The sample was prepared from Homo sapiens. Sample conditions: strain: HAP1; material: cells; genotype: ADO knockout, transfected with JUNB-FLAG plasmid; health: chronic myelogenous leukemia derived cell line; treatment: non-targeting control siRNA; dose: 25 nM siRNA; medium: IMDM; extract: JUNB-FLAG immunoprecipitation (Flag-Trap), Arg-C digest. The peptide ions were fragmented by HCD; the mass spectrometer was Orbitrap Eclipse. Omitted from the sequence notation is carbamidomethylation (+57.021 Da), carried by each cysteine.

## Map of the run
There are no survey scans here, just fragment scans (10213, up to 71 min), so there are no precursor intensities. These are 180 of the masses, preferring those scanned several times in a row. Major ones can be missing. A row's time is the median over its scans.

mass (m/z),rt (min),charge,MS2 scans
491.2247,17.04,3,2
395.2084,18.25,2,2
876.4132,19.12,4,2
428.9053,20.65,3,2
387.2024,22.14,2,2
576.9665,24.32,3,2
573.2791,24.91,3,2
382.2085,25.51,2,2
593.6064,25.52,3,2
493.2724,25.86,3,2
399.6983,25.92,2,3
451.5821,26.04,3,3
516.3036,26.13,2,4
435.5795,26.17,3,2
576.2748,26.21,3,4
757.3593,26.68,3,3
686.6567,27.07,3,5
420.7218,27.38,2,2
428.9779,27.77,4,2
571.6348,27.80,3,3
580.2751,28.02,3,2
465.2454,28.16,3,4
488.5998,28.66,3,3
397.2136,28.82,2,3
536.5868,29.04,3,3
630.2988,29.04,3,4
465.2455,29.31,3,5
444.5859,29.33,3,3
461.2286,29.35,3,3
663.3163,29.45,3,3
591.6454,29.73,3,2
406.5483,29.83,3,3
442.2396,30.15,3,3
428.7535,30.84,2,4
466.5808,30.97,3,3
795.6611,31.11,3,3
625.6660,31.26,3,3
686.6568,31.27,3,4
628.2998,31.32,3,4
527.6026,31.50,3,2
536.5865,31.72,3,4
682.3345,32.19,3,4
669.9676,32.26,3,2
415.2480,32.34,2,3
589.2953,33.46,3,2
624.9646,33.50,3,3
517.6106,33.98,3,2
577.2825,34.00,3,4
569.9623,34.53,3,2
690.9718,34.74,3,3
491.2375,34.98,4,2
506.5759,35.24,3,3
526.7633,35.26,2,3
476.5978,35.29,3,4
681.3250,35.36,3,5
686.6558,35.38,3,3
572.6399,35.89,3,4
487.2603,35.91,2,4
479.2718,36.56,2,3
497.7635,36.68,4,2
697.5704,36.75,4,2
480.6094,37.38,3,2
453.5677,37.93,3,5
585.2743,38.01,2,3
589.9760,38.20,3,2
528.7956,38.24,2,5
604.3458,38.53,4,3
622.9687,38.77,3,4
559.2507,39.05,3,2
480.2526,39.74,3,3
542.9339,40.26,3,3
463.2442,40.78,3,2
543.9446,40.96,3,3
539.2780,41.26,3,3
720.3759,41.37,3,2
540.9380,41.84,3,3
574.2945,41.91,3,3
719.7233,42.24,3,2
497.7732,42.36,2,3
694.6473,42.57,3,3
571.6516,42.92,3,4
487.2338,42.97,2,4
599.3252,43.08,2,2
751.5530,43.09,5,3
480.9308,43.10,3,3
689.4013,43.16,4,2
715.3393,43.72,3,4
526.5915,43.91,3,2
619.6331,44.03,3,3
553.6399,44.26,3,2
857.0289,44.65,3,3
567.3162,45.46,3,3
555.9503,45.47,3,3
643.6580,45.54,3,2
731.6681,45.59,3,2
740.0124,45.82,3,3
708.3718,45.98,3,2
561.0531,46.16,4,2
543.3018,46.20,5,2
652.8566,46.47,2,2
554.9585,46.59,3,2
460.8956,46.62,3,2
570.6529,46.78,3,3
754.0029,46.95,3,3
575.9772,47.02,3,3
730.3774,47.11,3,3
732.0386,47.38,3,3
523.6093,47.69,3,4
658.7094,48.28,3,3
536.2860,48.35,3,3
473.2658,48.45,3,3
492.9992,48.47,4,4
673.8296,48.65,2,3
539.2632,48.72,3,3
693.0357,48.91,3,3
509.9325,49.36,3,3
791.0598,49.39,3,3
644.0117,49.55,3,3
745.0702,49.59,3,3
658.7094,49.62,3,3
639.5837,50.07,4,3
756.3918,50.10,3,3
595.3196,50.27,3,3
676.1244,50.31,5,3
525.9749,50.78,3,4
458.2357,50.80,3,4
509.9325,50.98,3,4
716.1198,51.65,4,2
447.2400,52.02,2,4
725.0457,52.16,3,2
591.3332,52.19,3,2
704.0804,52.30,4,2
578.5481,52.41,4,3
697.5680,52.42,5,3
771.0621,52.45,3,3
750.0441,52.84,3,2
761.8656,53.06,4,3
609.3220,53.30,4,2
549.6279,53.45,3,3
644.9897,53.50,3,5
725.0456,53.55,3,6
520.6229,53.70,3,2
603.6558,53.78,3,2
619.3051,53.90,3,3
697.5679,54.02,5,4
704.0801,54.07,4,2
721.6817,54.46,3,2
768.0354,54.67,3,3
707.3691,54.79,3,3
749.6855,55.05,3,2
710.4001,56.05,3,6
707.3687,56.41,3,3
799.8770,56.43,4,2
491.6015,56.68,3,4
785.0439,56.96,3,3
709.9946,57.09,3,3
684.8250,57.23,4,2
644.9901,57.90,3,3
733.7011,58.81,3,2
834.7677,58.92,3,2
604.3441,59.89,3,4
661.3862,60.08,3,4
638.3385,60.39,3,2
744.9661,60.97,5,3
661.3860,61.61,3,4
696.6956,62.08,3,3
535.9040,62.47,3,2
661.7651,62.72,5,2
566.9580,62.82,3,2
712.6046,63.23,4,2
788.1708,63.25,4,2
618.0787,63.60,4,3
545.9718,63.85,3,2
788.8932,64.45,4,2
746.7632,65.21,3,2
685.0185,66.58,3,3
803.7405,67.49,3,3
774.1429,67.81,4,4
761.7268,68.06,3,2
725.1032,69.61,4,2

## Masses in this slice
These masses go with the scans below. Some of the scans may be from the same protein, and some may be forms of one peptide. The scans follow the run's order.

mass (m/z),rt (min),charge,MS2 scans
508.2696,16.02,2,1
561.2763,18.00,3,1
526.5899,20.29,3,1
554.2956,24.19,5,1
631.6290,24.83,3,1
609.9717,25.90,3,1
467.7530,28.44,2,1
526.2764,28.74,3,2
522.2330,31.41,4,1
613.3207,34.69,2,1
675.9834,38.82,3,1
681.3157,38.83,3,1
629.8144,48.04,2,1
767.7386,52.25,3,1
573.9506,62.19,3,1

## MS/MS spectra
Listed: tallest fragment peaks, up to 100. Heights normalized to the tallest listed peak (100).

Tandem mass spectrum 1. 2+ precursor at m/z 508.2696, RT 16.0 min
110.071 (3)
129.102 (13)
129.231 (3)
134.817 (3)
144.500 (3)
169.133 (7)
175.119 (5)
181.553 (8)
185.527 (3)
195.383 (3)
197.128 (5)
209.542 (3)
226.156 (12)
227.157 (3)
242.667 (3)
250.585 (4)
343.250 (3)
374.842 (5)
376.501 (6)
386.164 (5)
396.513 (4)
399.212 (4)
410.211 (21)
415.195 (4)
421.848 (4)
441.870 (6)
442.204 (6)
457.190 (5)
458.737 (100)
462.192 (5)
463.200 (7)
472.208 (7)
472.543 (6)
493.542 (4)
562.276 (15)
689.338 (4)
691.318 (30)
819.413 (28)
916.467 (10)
Peptide call: VPKEYHSR 99%
Marked peaks:
- y1 +R, 175.119
- y3 +HS, 399.212
- y4 +Y, 562.276
- y5 +E, 691.318
- y6 +K, 819.413
- y6^2, 410.211
- y7 +P, 916.467
- y7^2, 458.737
- b2 +VP, 197.128
- a2, 169.133
- internal-PK, 226.156
- immonium H, 110.071
- internal-PK M+1, 227.157

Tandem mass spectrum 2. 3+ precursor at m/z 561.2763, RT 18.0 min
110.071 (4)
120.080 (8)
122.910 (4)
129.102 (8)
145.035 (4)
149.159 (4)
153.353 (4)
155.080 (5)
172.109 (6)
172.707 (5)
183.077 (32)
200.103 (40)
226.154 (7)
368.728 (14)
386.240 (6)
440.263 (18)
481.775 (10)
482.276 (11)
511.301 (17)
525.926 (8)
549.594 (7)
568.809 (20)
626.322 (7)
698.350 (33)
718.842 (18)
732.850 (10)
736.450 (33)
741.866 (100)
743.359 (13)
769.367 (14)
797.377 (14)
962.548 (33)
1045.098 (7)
Peptide call: AQSGSDSSPEPKAPAPR 99%
Marked peaks:
- y3^2 +APR, 172.109
- y4 +P, 440.263
- y5 +A, 511.301
- y7 +PK, 736.450
- y7^2, 368.728
- y9 +PE, 962.548
- y9^2, 481.775
- y11^2 +SS, 568.809
- y12^2 +D, 626.322
- y14^2 +GS, 698.350
- y15^2 +S, 741.866
- b2 +AQ, 200.103
- y16-17^2, 797.377
- b2-17, 183.077
- internal-PK, 226.154
- y9^2 M+1, 482.276

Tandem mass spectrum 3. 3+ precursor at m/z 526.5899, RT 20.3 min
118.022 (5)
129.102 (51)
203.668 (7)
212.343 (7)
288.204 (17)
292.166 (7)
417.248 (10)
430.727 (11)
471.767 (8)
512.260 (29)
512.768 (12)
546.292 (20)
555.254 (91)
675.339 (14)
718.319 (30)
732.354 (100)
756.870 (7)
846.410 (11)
Peptide call: GERPDYKGEEELR 99%
Marked peaks:
- y2 +LR, 288.204
- y3 +E, 417.248
- y4 +E, 546.292
- y5 +E, 675.339
- y6 +G, 732.354
- y7^2 +K, 430.727
- y8^2 +Y, 512.260
- b5, 555.254
- b6 +Y, 718.319
- b7 +K, 846.410
- internal-YK, 292.166

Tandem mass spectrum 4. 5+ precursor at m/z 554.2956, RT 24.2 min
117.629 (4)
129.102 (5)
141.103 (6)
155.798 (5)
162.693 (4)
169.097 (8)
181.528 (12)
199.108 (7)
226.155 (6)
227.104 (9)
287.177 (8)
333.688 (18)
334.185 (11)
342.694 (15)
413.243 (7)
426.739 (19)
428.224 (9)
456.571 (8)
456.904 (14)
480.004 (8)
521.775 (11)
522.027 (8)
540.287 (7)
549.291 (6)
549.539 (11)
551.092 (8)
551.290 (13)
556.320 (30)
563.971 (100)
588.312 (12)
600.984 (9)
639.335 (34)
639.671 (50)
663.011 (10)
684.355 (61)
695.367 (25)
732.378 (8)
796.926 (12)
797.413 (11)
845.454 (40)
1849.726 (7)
Peptide call: AREAKQPAPEPPKPYSLVRESSSSR 90%
Marked peaks:
- y12^2, 684.355
- y12^3, 456.571
- y14^2 +PK, 796.926
- y15^2 +P, 845.454
- y15^3, 563.971
- y17^3 +PE, 639.335
- y18^3 +A, 663.011
- y19^3 +P, 695.367
- b4, 428.224
- b5 +K, 556.320
- b6^2 +Q, 342.694
- b8^2 +PA, 426.739
- b11^2 +PEP, 588.312
- b6-18^2, 333.688
- b6-17^2, 334.185
- internal-PA-28, 141.103
- internal-PA, 169.097
- internal-PE-28, 199.108
- internal-PK, 226.155
- internal-PE, 227.104
- y12^3 M+1, 456.904
- y17^3 M+1, 639.671

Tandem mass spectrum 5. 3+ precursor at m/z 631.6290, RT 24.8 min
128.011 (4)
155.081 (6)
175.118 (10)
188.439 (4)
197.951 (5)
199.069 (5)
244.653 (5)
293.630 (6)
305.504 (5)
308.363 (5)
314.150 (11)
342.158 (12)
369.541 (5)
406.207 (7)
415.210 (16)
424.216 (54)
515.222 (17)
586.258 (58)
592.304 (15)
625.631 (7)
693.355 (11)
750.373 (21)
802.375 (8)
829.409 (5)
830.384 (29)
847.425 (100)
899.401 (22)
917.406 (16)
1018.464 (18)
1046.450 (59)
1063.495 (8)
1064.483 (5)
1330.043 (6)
Peptide call: RGEGDAPFSEPGTTSTQR 99%
Marked peaks:
- y1 +R, 175.118
- y5, 592.304
- y6 +T, 693.355
- y7 +G, 750.373
- y8 +P, 847.425
- y8^2, 424.216
- y10 +SE, 1063.495
- b5, 515.222
- b6 +A, 586.258
- b6^2, 293.630
- b7^2 +P, 342.158
- b8 +F, 830.384
- b9 +S, 917.406
- b10 +E, 1046.450
- y8-18, 829.409
- y8-18^2, 415.210
- b9-18, 899.401
- prec-18^3, 625.631
- internal-PG, 155.081

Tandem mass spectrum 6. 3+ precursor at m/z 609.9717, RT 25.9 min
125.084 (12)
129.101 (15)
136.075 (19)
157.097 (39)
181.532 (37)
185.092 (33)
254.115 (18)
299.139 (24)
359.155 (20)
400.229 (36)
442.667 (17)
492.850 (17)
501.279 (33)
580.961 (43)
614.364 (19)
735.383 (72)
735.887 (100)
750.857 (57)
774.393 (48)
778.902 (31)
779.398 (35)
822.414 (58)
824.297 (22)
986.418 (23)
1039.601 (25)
Peptide call: SPSSPELNNKCLTPQR 90%
Marked peaks:
- y3 +PQR, 400.229
- y4 +T, 501.279
- y5 +L, 614.364
- y6 +C, 774.393
- y12^2, 735.383
- y13^2 +S, 778.902
- y14^2 +S, 822.414
- y15^3 +P, 580.961
- b2 +SP, 185.092
- b4 +SS, 359.155
- b3-18, 254.115
- a2, 157.097
- y12^2 M+1, 735.887
- y13^2 M+1, 779.398

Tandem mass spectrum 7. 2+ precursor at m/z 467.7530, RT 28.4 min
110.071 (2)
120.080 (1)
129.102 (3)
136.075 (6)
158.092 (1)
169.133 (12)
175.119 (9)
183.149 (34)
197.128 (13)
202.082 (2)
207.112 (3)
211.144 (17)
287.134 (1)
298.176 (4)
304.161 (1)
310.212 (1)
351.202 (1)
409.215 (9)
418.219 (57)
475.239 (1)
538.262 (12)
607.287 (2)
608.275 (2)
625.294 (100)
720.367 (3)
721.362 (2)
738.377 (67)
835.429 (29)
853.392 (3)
Peptide call: VPLSAYER 99%
Marked peaks:
- y1 +R, 175.119
- y2 +E, 304.161
- y4 +AY, 538.262
- y5 +S, 625.294
- y6 +L, 738.377
- y7 +P, 835.429
- y7^2, 418.219
- b2 +VP, 197.128
- b3 +L, 310.212
- y1-17, 158.092
- y2-17, 287.134
- y5-18, 607.287
- y6-18, 720.367
- y7-18^2, 409.215
- a2, 169.133
- internal-PL-28, 183.149
- internal-PL, 211.144
- internal-PLS, 298.176
- immonium Y, 136.075

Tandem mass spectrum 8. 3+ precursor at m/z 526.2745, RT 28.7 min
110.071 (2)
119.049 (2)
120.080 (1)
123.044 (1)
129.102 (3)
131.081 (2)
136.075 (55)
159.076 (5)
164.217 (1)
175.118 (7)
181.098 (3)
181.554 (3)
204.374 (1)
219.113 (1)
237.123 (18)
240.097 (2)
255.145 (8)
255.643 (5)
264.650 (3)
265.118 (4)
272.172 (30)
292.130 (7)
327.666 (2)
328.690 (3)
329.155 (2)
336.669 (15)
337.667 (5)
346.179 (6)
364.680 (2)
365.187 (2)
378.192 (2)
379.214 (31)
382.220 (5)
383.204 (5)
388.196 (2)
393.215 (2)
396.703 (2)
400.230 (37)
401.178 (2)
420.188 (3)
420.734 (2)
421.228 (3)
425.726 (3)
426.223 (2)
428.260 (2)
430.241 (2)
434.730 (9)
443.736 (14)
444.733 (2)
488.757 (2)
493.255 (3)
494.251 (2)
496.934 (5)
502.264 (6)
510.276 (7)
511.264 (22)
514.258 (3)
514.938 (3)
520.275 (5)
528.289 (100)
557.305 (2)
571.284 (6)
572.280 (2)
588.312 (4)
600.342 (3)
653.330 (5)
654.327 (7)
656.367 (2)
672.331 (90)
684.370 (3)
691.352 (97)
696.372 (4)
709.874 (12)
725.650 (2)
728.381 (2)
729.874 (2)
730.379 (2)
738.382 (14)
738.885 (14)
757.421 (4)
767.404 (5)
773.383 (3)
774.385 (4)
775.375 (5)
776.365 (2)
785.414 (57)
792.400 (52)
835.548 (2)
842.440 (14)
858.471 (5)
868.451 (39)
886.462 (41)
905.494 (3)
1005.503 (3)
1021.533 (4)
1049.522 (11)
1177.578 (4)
Peptide call: TGIREDITYQQPR 99%
Marked peaks:
- y1 +R, 175.118
- y2 +P, 272.172
- y3 +Q, 400.230
- y4 +Q, 528.289
- y4^2, 264.650
- y5 +Y, 691.352
- y5^2, 346.179
- y6 +T, 792.400
- y6^2, 396.703
- y11^2, 709.874
- y12^2 +G, 738.382
- b2 +TG, 159.076
- b4 +IR, 428.260
- b5 +E, 557.305
- b6 +D, 672.331
- b6^2, 336.669
- b7 +I, 785.414
- b7^2, 393.215
- b8 +T, 886.462
- b8^2, 443.736
- b9 +Y, 1049.522
- b10 +Q, 1177.578
- b11^2 +Q, 653.330
- y2-17, 255.145
- y3-18, 382.220
- y3-17, 383.204
- y4-18, 510.276
- y4-17, 511.264
- y5-17^2, 337.667
- y6-18, 774.385
- y6-17, 775.375
- y7-17^2, 444.733
- y12-17^2, 729.874
- b6-18, 654.327
- b6-18^2, 327.666
- b7-18, 767.404
- b8-18, 868.451
- b8-18^2, 434.730
- a2, 131.081
- a7, 757.421
- a8, 858.471
- a9, 1021.533
- prec-18^3, 520.275
- internal-TY-28, 237.123
- internal-TY, 265.118
- internal-YQ, 292.130
- internal-RED, 401.178
- internal-YQQ, 420.188
- internal-IRED, 514.258
- immonium Y, 136.075
- y12-17^2 M+1, 730.379
- y12^2 M+1, 738.885

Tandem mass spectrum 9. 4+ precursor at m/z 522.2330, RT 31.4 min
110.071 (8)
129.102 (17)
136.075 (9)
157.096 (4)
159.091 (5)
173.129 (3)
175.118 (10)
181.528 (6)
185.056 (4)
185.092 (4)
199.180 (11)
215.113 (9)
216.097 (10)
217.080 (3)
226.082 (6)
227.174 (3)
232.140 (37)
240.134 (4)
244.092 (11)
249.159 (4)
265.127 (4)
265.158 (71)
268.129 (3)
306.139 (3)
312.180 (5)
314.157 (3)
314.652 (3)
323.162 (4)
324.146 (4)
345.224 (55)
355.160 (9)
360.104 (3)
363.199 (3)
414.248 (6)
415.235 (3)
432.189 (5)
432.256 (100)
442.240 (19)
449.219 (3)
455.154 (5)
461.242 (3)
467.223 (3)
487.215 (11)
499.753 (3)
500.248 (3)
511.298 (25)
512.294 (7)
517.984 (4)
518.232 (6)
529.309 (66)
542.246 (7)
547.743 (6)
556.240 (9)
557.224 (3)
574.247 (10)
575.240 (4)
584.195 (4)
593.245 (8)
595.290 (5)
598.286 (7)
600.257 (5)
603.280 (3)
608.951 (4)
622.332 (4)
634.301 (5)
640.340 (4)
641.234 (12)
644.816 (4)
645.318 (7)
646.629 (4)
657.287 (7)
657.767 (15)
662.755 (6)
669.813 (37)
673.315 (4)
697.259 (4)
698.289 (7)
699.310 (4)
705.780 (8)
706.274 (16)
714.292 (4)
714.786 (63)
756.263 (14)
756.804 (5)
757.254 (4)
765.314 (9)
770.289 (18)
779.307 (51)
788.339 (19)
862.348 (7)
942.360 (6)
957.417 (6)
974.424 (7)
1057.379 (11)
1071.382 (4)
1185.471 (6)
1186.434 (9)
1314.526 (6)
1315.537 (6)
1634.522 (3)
Peptide call: NEKDSVDWHSDDEPSLGR 99%
Marked peaks:
- y1 +R, 175.118
- y2 +G, 232.140
- y3 +L, 345.224
- y4 +S, 432.256
- y5 +P, 529.309
- y5^2, 265.158
- b2 +NE, 244.092
- b4 +KD, 487.215
- b5 +S, 574.247
- b6 +V, 673.315
- b7 +D, 788.339
- b8 +W, 974.424
- b9^2 +H, 556.240
- b12^2 +SDD, 714.786
- b13^2 +E, 779.307
- y2-17, 215.113
- y4-18, 414.248
- y5-18, 511.298
- y6-18, 640.340
- y10-18^2, 547.743
- b2-18, 226.082
- b3-17, 355.160
- b5-17, 557.224
- b12-18^2, 705.780
- b12-17^2, 706.274
- b15-18^2, 862.348
- a2, 216.097
- a6, 645.318
- internal-PS-28, 157.096
- internal-PS, 185.092
- internal-WH, 324.146
- internal-DDE, 360.104
- internal-HSDD, 455.154
- immonium H, 110.071
- immonium W, 159.091

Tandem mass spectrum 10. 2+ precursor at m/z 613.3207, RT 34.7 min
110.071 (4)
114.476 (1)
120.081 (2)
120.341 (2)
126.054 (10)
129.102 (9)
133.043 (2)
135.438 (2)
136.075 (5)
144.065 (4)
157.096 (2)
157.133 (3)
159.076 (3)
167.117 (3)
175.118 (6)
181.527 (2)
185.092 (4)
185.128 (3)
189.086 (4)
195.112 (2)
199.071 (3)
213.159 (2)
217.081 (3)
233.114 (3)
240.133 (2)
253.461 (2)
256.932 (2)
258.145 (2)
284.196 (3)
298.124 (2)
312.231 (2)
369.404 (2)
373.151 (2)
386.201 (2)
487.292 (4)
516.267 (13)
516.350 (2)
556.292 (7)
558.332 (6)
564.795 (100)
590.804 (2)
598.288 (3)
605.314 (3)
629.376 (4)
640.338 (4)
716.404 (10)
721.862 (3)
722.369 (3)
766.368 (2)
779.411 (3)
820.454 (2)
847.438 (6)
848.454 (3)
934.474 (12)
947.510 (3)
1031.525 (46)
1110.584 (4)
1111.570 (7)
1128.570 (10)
Peptide call: PPPSMSAAGLAAR 99%
Marked peaks:
- y1 +R, 175.118
- y5, 487.292
- y6 +A, 558.332
- y7 +A, 629.376
- y8 +S, 716.404
- y9 +M, 847.438
- y10 +S, 934.474
- y11 +P, 1031.525
- y11^2, 516.267
- y12 +P, 1128.570
- y12^2, 564.795
- b2 +PP, 195.112
- y12-18, 1110.584
- y12-17, 1111.570
- a2, 167.117
- internal-PS-28, 157.096
- internal-LA-28, 157.133
- internal-SA, 159.076
- internal-PS, 185.092
- internal-LA, 185.128

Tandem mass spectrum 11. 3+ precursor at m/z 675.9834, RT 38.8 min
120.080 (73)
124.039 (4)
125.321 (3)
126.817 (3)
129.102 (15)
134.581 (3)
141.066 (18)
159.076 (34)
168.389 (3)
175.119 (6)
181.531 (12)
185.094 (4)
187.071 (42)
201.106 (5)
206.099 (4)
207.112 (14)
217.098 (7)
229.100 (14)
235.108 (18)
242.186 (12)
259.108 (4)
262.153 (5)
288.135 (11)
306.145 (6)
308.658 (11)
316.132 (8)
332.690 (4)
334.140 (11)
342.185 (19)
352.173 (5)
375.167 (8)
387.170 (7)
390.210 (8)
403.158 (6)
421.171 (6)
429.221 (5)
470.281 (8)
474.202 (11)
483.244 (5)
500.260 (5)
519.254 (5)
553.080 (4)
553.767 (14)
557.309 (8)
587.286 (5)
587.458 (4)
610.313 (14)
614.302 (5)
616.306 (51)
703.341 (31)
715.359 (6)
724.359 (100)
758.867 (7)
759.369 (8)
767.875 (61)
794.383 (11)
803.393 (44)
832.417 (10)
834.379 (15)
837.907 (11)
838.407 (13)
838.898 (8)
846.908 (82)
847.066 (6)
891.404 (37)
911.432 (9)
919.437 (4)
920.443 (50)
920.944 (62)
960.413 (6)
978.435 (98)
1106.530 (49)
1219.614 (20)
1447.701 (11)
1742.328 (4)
Peptide call: GEFSASPMLKSGMSPEQSR 99%
Marked peaks:
- y1 +R, 175.119
- y2 +S, 262.153
- y3 +Q, 390.210
- y4 +E, 519.254
- y5 +P, 616.306
- y5^2, 308.658
- y6 +S, 703.341
- y6^2, 352.173
- y7 +M, 834.379
- y8 +G, 891.404
- y9 +S, 978.435
- y10 +K, 1106.530
- y10^2, 553.767
- y11 +L, 1219.614
- y11^2, 610.313
- y13 +PM, 1447.701
- y13^2, 724.359
- y14^2 +S, 767.875
- y15^2 +A, 803.393
- y16^2 +S, 846.908
- y17^2 +F, 920.443
- b2 +GE, 187.071
- b3 +F, 334.140
- b4 +S, 421.171
- y13-18^2, 715.359
- y14-18^2, 758.867
- y15-18^2, 794.383
- y16-18^2, 837.907
- y17-18^2, 911.432
- b3-18, 316.132
- b4-18, 403.158
- b5-18, 474.202
- a2, 159.076
- a3, 306.145
- internal-SP, 185.094
- internal-PM-28, 201.106
- internal-FS-28, 207.112
- internal-FS-18, 217.098
- internal-PM, 229.100
- internal-FS, 235.108
- internal-LK, 242.186
- internal-PML, 342.185
- internal-ASPM, 387.170
- internal-SPML, 429.221
- internal-PMLK, 470.281
- internal-PMLKS, 557.309
- immonium F, 120.080
- y14-18^2 M+1, 759.369
- y16-18^2 M+1, 838.407
- y17^2 M+1, 920.944

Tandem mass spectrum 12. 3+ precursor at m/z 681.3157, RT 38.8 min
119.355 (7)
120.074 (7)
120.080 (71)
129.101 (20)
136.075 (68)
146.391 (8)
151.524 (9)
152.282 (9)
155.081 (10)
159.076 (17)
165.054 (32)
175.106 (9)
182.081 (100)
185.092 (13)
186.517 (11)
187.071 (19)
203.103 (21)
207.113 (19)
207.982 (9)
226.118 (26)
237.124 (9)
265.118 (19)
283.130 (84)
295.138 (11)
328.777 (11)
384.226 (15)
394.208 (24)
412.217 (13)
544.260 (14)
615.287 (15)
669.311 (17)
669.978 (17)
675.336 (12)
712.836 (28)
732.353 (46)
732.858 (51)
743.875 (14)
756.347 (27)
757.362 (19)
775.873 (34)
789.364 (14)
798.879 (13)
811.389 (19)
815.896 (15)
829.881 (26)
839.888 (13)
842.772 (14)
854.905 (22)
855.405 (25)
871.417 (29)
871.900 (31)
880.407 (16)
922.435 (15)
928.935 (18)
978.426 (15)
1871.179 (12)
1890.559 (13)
Relative to scan 11, this peptide measures about 16.00 Da heavier. Recurring here: that scan's b2 and y9. Shifted by that mass, divided by the ion's charge: scan 11's y13^2 to 732.353, y14^2 to 775.873, y15^2 to 811.389, y16^2 to 854.905.
Peptide call: GEFSASPM[Oxidation]LKSGMSPEQSR 85%; or GEFSASPMLKSGM[Oxidation]SPEQSR 5%
Marked peaks, assuming the first:
- y9, 978.426
- y13^2, 732.353
- y14^2 +S, 775.873
- y15^2 +A, 811.389
- y16^2 +S, 854.905
- b2 +GE, 187.071
- y14-64^2, 743.875
- a2, 159.076
- immonium F, 120.080
- y13^2 M+1, 732.858
- y16^2 M+1, 855.405

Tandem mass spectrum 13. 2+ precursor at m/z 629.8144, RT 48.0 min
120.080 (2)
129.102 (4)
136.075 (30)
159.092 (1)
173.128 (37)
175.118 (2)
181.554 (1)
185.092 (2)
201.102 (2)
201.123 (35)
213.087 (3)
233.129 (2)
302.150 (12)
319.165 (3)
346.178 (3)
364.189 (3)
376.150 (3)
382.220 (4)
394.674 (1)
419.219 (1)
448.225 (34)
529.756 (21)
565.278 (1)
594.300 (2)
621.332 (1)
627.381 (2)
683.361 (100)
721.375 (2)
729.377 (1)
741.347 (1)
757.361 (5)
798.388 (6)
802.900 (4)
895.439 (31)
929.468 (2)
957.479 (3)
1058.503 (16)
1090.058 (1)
Peptide call: TVYPDPRGAPW 98%
Marked peaks:
- y2 +PW, 302.150
- y6, 683.361
- y7 +D, 798.388
- y8 +P, 895.439
- y8^2, 448.225
- y9 +Y, 1058.503
- y9^2, 529.756
- b2 +TV, 201.123
- b3 +Y, 364.189
- b9, 957.479
- b3-18, 346.178
- a2, 173.128
- internal-PD-28, 185.092
- internal-PD, 213.087
- internal-YPD, 376.150
- internal-PRGA, 382.220
- internal-PDPRGA, 594.300
- immonium Y, 136.075
- immonium W, 159.092

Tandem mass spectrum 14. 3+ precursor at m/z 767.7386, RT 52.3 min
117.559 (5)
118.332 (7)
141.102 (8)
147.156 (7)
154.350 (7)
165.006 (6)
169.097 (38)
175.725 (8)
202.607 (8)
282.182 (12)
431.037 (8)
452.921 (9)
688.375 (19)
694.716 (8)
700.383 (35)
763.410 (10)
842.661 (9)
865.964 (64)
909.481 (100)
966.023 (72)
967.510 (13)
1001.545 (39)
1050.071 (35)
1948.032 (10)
Peptide call: MAPALSGANLTSPRVPLSAYER 90%
Marked peaks:
- y12^2, 688.375
- y16^2, 865.964
- y17^2 +S, 909.481
- y18^2 +L, 966.023
- y19^2 +A, 1001.545
- y20^2 +P, 1050.071
- y20^3, 700.383
- internal-AP-28, 141.102
- internal-AP, 169.097
- internal-PAL, 282.182

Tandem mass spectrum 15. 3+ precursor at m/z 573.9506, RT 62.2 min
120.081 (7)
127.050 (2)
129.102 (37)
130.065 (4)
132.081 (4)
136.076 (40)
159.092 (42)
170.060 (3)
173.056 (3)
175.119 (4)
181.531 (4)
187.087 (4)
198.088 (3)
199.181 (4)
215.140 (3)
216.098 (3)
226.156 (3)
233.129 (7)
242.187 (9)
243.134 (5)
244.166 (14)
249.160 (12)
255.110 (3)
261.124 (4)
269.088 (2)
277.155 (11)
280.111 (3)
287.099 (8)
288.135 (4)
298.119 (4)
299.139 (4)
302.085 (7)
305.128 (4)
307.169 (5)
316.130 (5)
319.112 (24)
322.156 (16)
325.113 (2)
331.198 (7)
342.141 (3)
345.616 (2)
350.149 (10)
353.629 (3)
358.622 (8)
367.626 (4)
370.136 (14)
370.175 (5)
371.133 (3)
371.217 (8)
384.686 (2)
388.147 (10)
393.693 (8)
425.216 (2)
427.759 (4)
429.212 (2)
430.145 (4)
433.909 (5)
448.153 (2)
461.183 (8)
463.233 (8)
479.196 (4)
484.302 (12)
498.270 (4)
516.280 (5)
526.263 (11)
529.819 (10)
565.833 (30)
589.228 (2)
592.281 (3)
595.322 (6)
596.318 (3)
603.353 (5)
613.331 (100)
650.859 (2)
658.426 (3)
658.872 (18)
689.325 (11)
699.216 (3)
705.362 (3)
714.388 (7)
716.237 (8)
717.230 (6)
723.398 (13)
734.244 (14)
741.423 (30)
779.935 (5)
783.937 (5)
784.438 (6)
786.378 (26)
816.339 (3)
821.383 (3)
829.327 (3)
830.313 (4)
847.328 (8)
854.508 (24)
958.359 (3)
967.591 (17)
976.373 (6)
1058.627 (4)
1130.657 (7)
Peptide call: LTAWYGELPYTYSR 99%
Marked peaks:
- y1 +R, 175.119
- y3 +YS, 425.216
- y4 +T, 526.263
- y5 +Y, 689.325
- y6 +P, 786.378
- y6^2, 393.693
- b2 +LT, 215.140
- b7, 821.383
- y6-18^2, 384.686
- immonium Y, 136.076
- immonium W, 159.092

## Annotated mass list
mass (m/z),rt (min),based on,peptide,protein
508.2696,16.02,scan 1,VPKEYHSR,ALKBH3
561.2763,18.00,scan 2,AQSGSDSSPEPKAPAPR,SRRM2
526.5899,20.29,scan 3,GERPDYKGEEELR,SRRM2
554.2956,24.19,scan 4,AREAKQPAPEPPKPYSLVRESSSSR,SRRM2
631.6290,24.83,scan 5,RGEGDAPFSEPGTTSTQR,SRRM2
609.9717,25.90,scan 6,SPSSPELNNKCLTPQR,SRRM2
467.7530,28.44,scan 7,VPLSAYER,SRRM2
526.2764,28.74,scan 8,TGIREDITYQQPR,ALKBH3
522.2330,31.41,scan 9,NEKDSVDWHSDDEPSLGR,ALKBH3
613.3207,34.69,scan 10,PPPSMSAAGLAAR,SRRM2
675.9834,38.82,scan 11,GEFSASPMLKSGMSPEQSR,SRRM2
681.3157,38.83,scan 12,GEFSASPM[Oxidation]LKSGMSPEQSR (site uncertain),SRRM2
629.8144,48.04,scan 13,TVYPDPRGAPW,ALKBH3
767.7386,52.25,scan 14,MAPALSGANLTSPRVPLSAYER,SRRM2
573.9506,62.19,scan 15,LTAWYGELPYTYSR,ALKBH3

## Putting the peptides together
- Scans 1, 8, 9, 13 and 15: 5 peptides of Alpha-ketoglutarate-dependent dioxygenase alkB homolog 3 (ALKBH3, Q96Q83). These scans cover residues 119-145, 183-200, 259-266 and 276-286 of its 286 residues.
- Scans 2, 3, 4, 5, 6, 7, 10, 11, 12 and 14: 9 peptides of Serine/arginine repetitive matrix protein 2 (SRRM2, Q9UQ35). These scans cover residues 31-43, 157-181, 303-320, 1119-1137, 1499-1514, 1614-1630, 2195-2207 and 2371-2392 of its 2752 residues.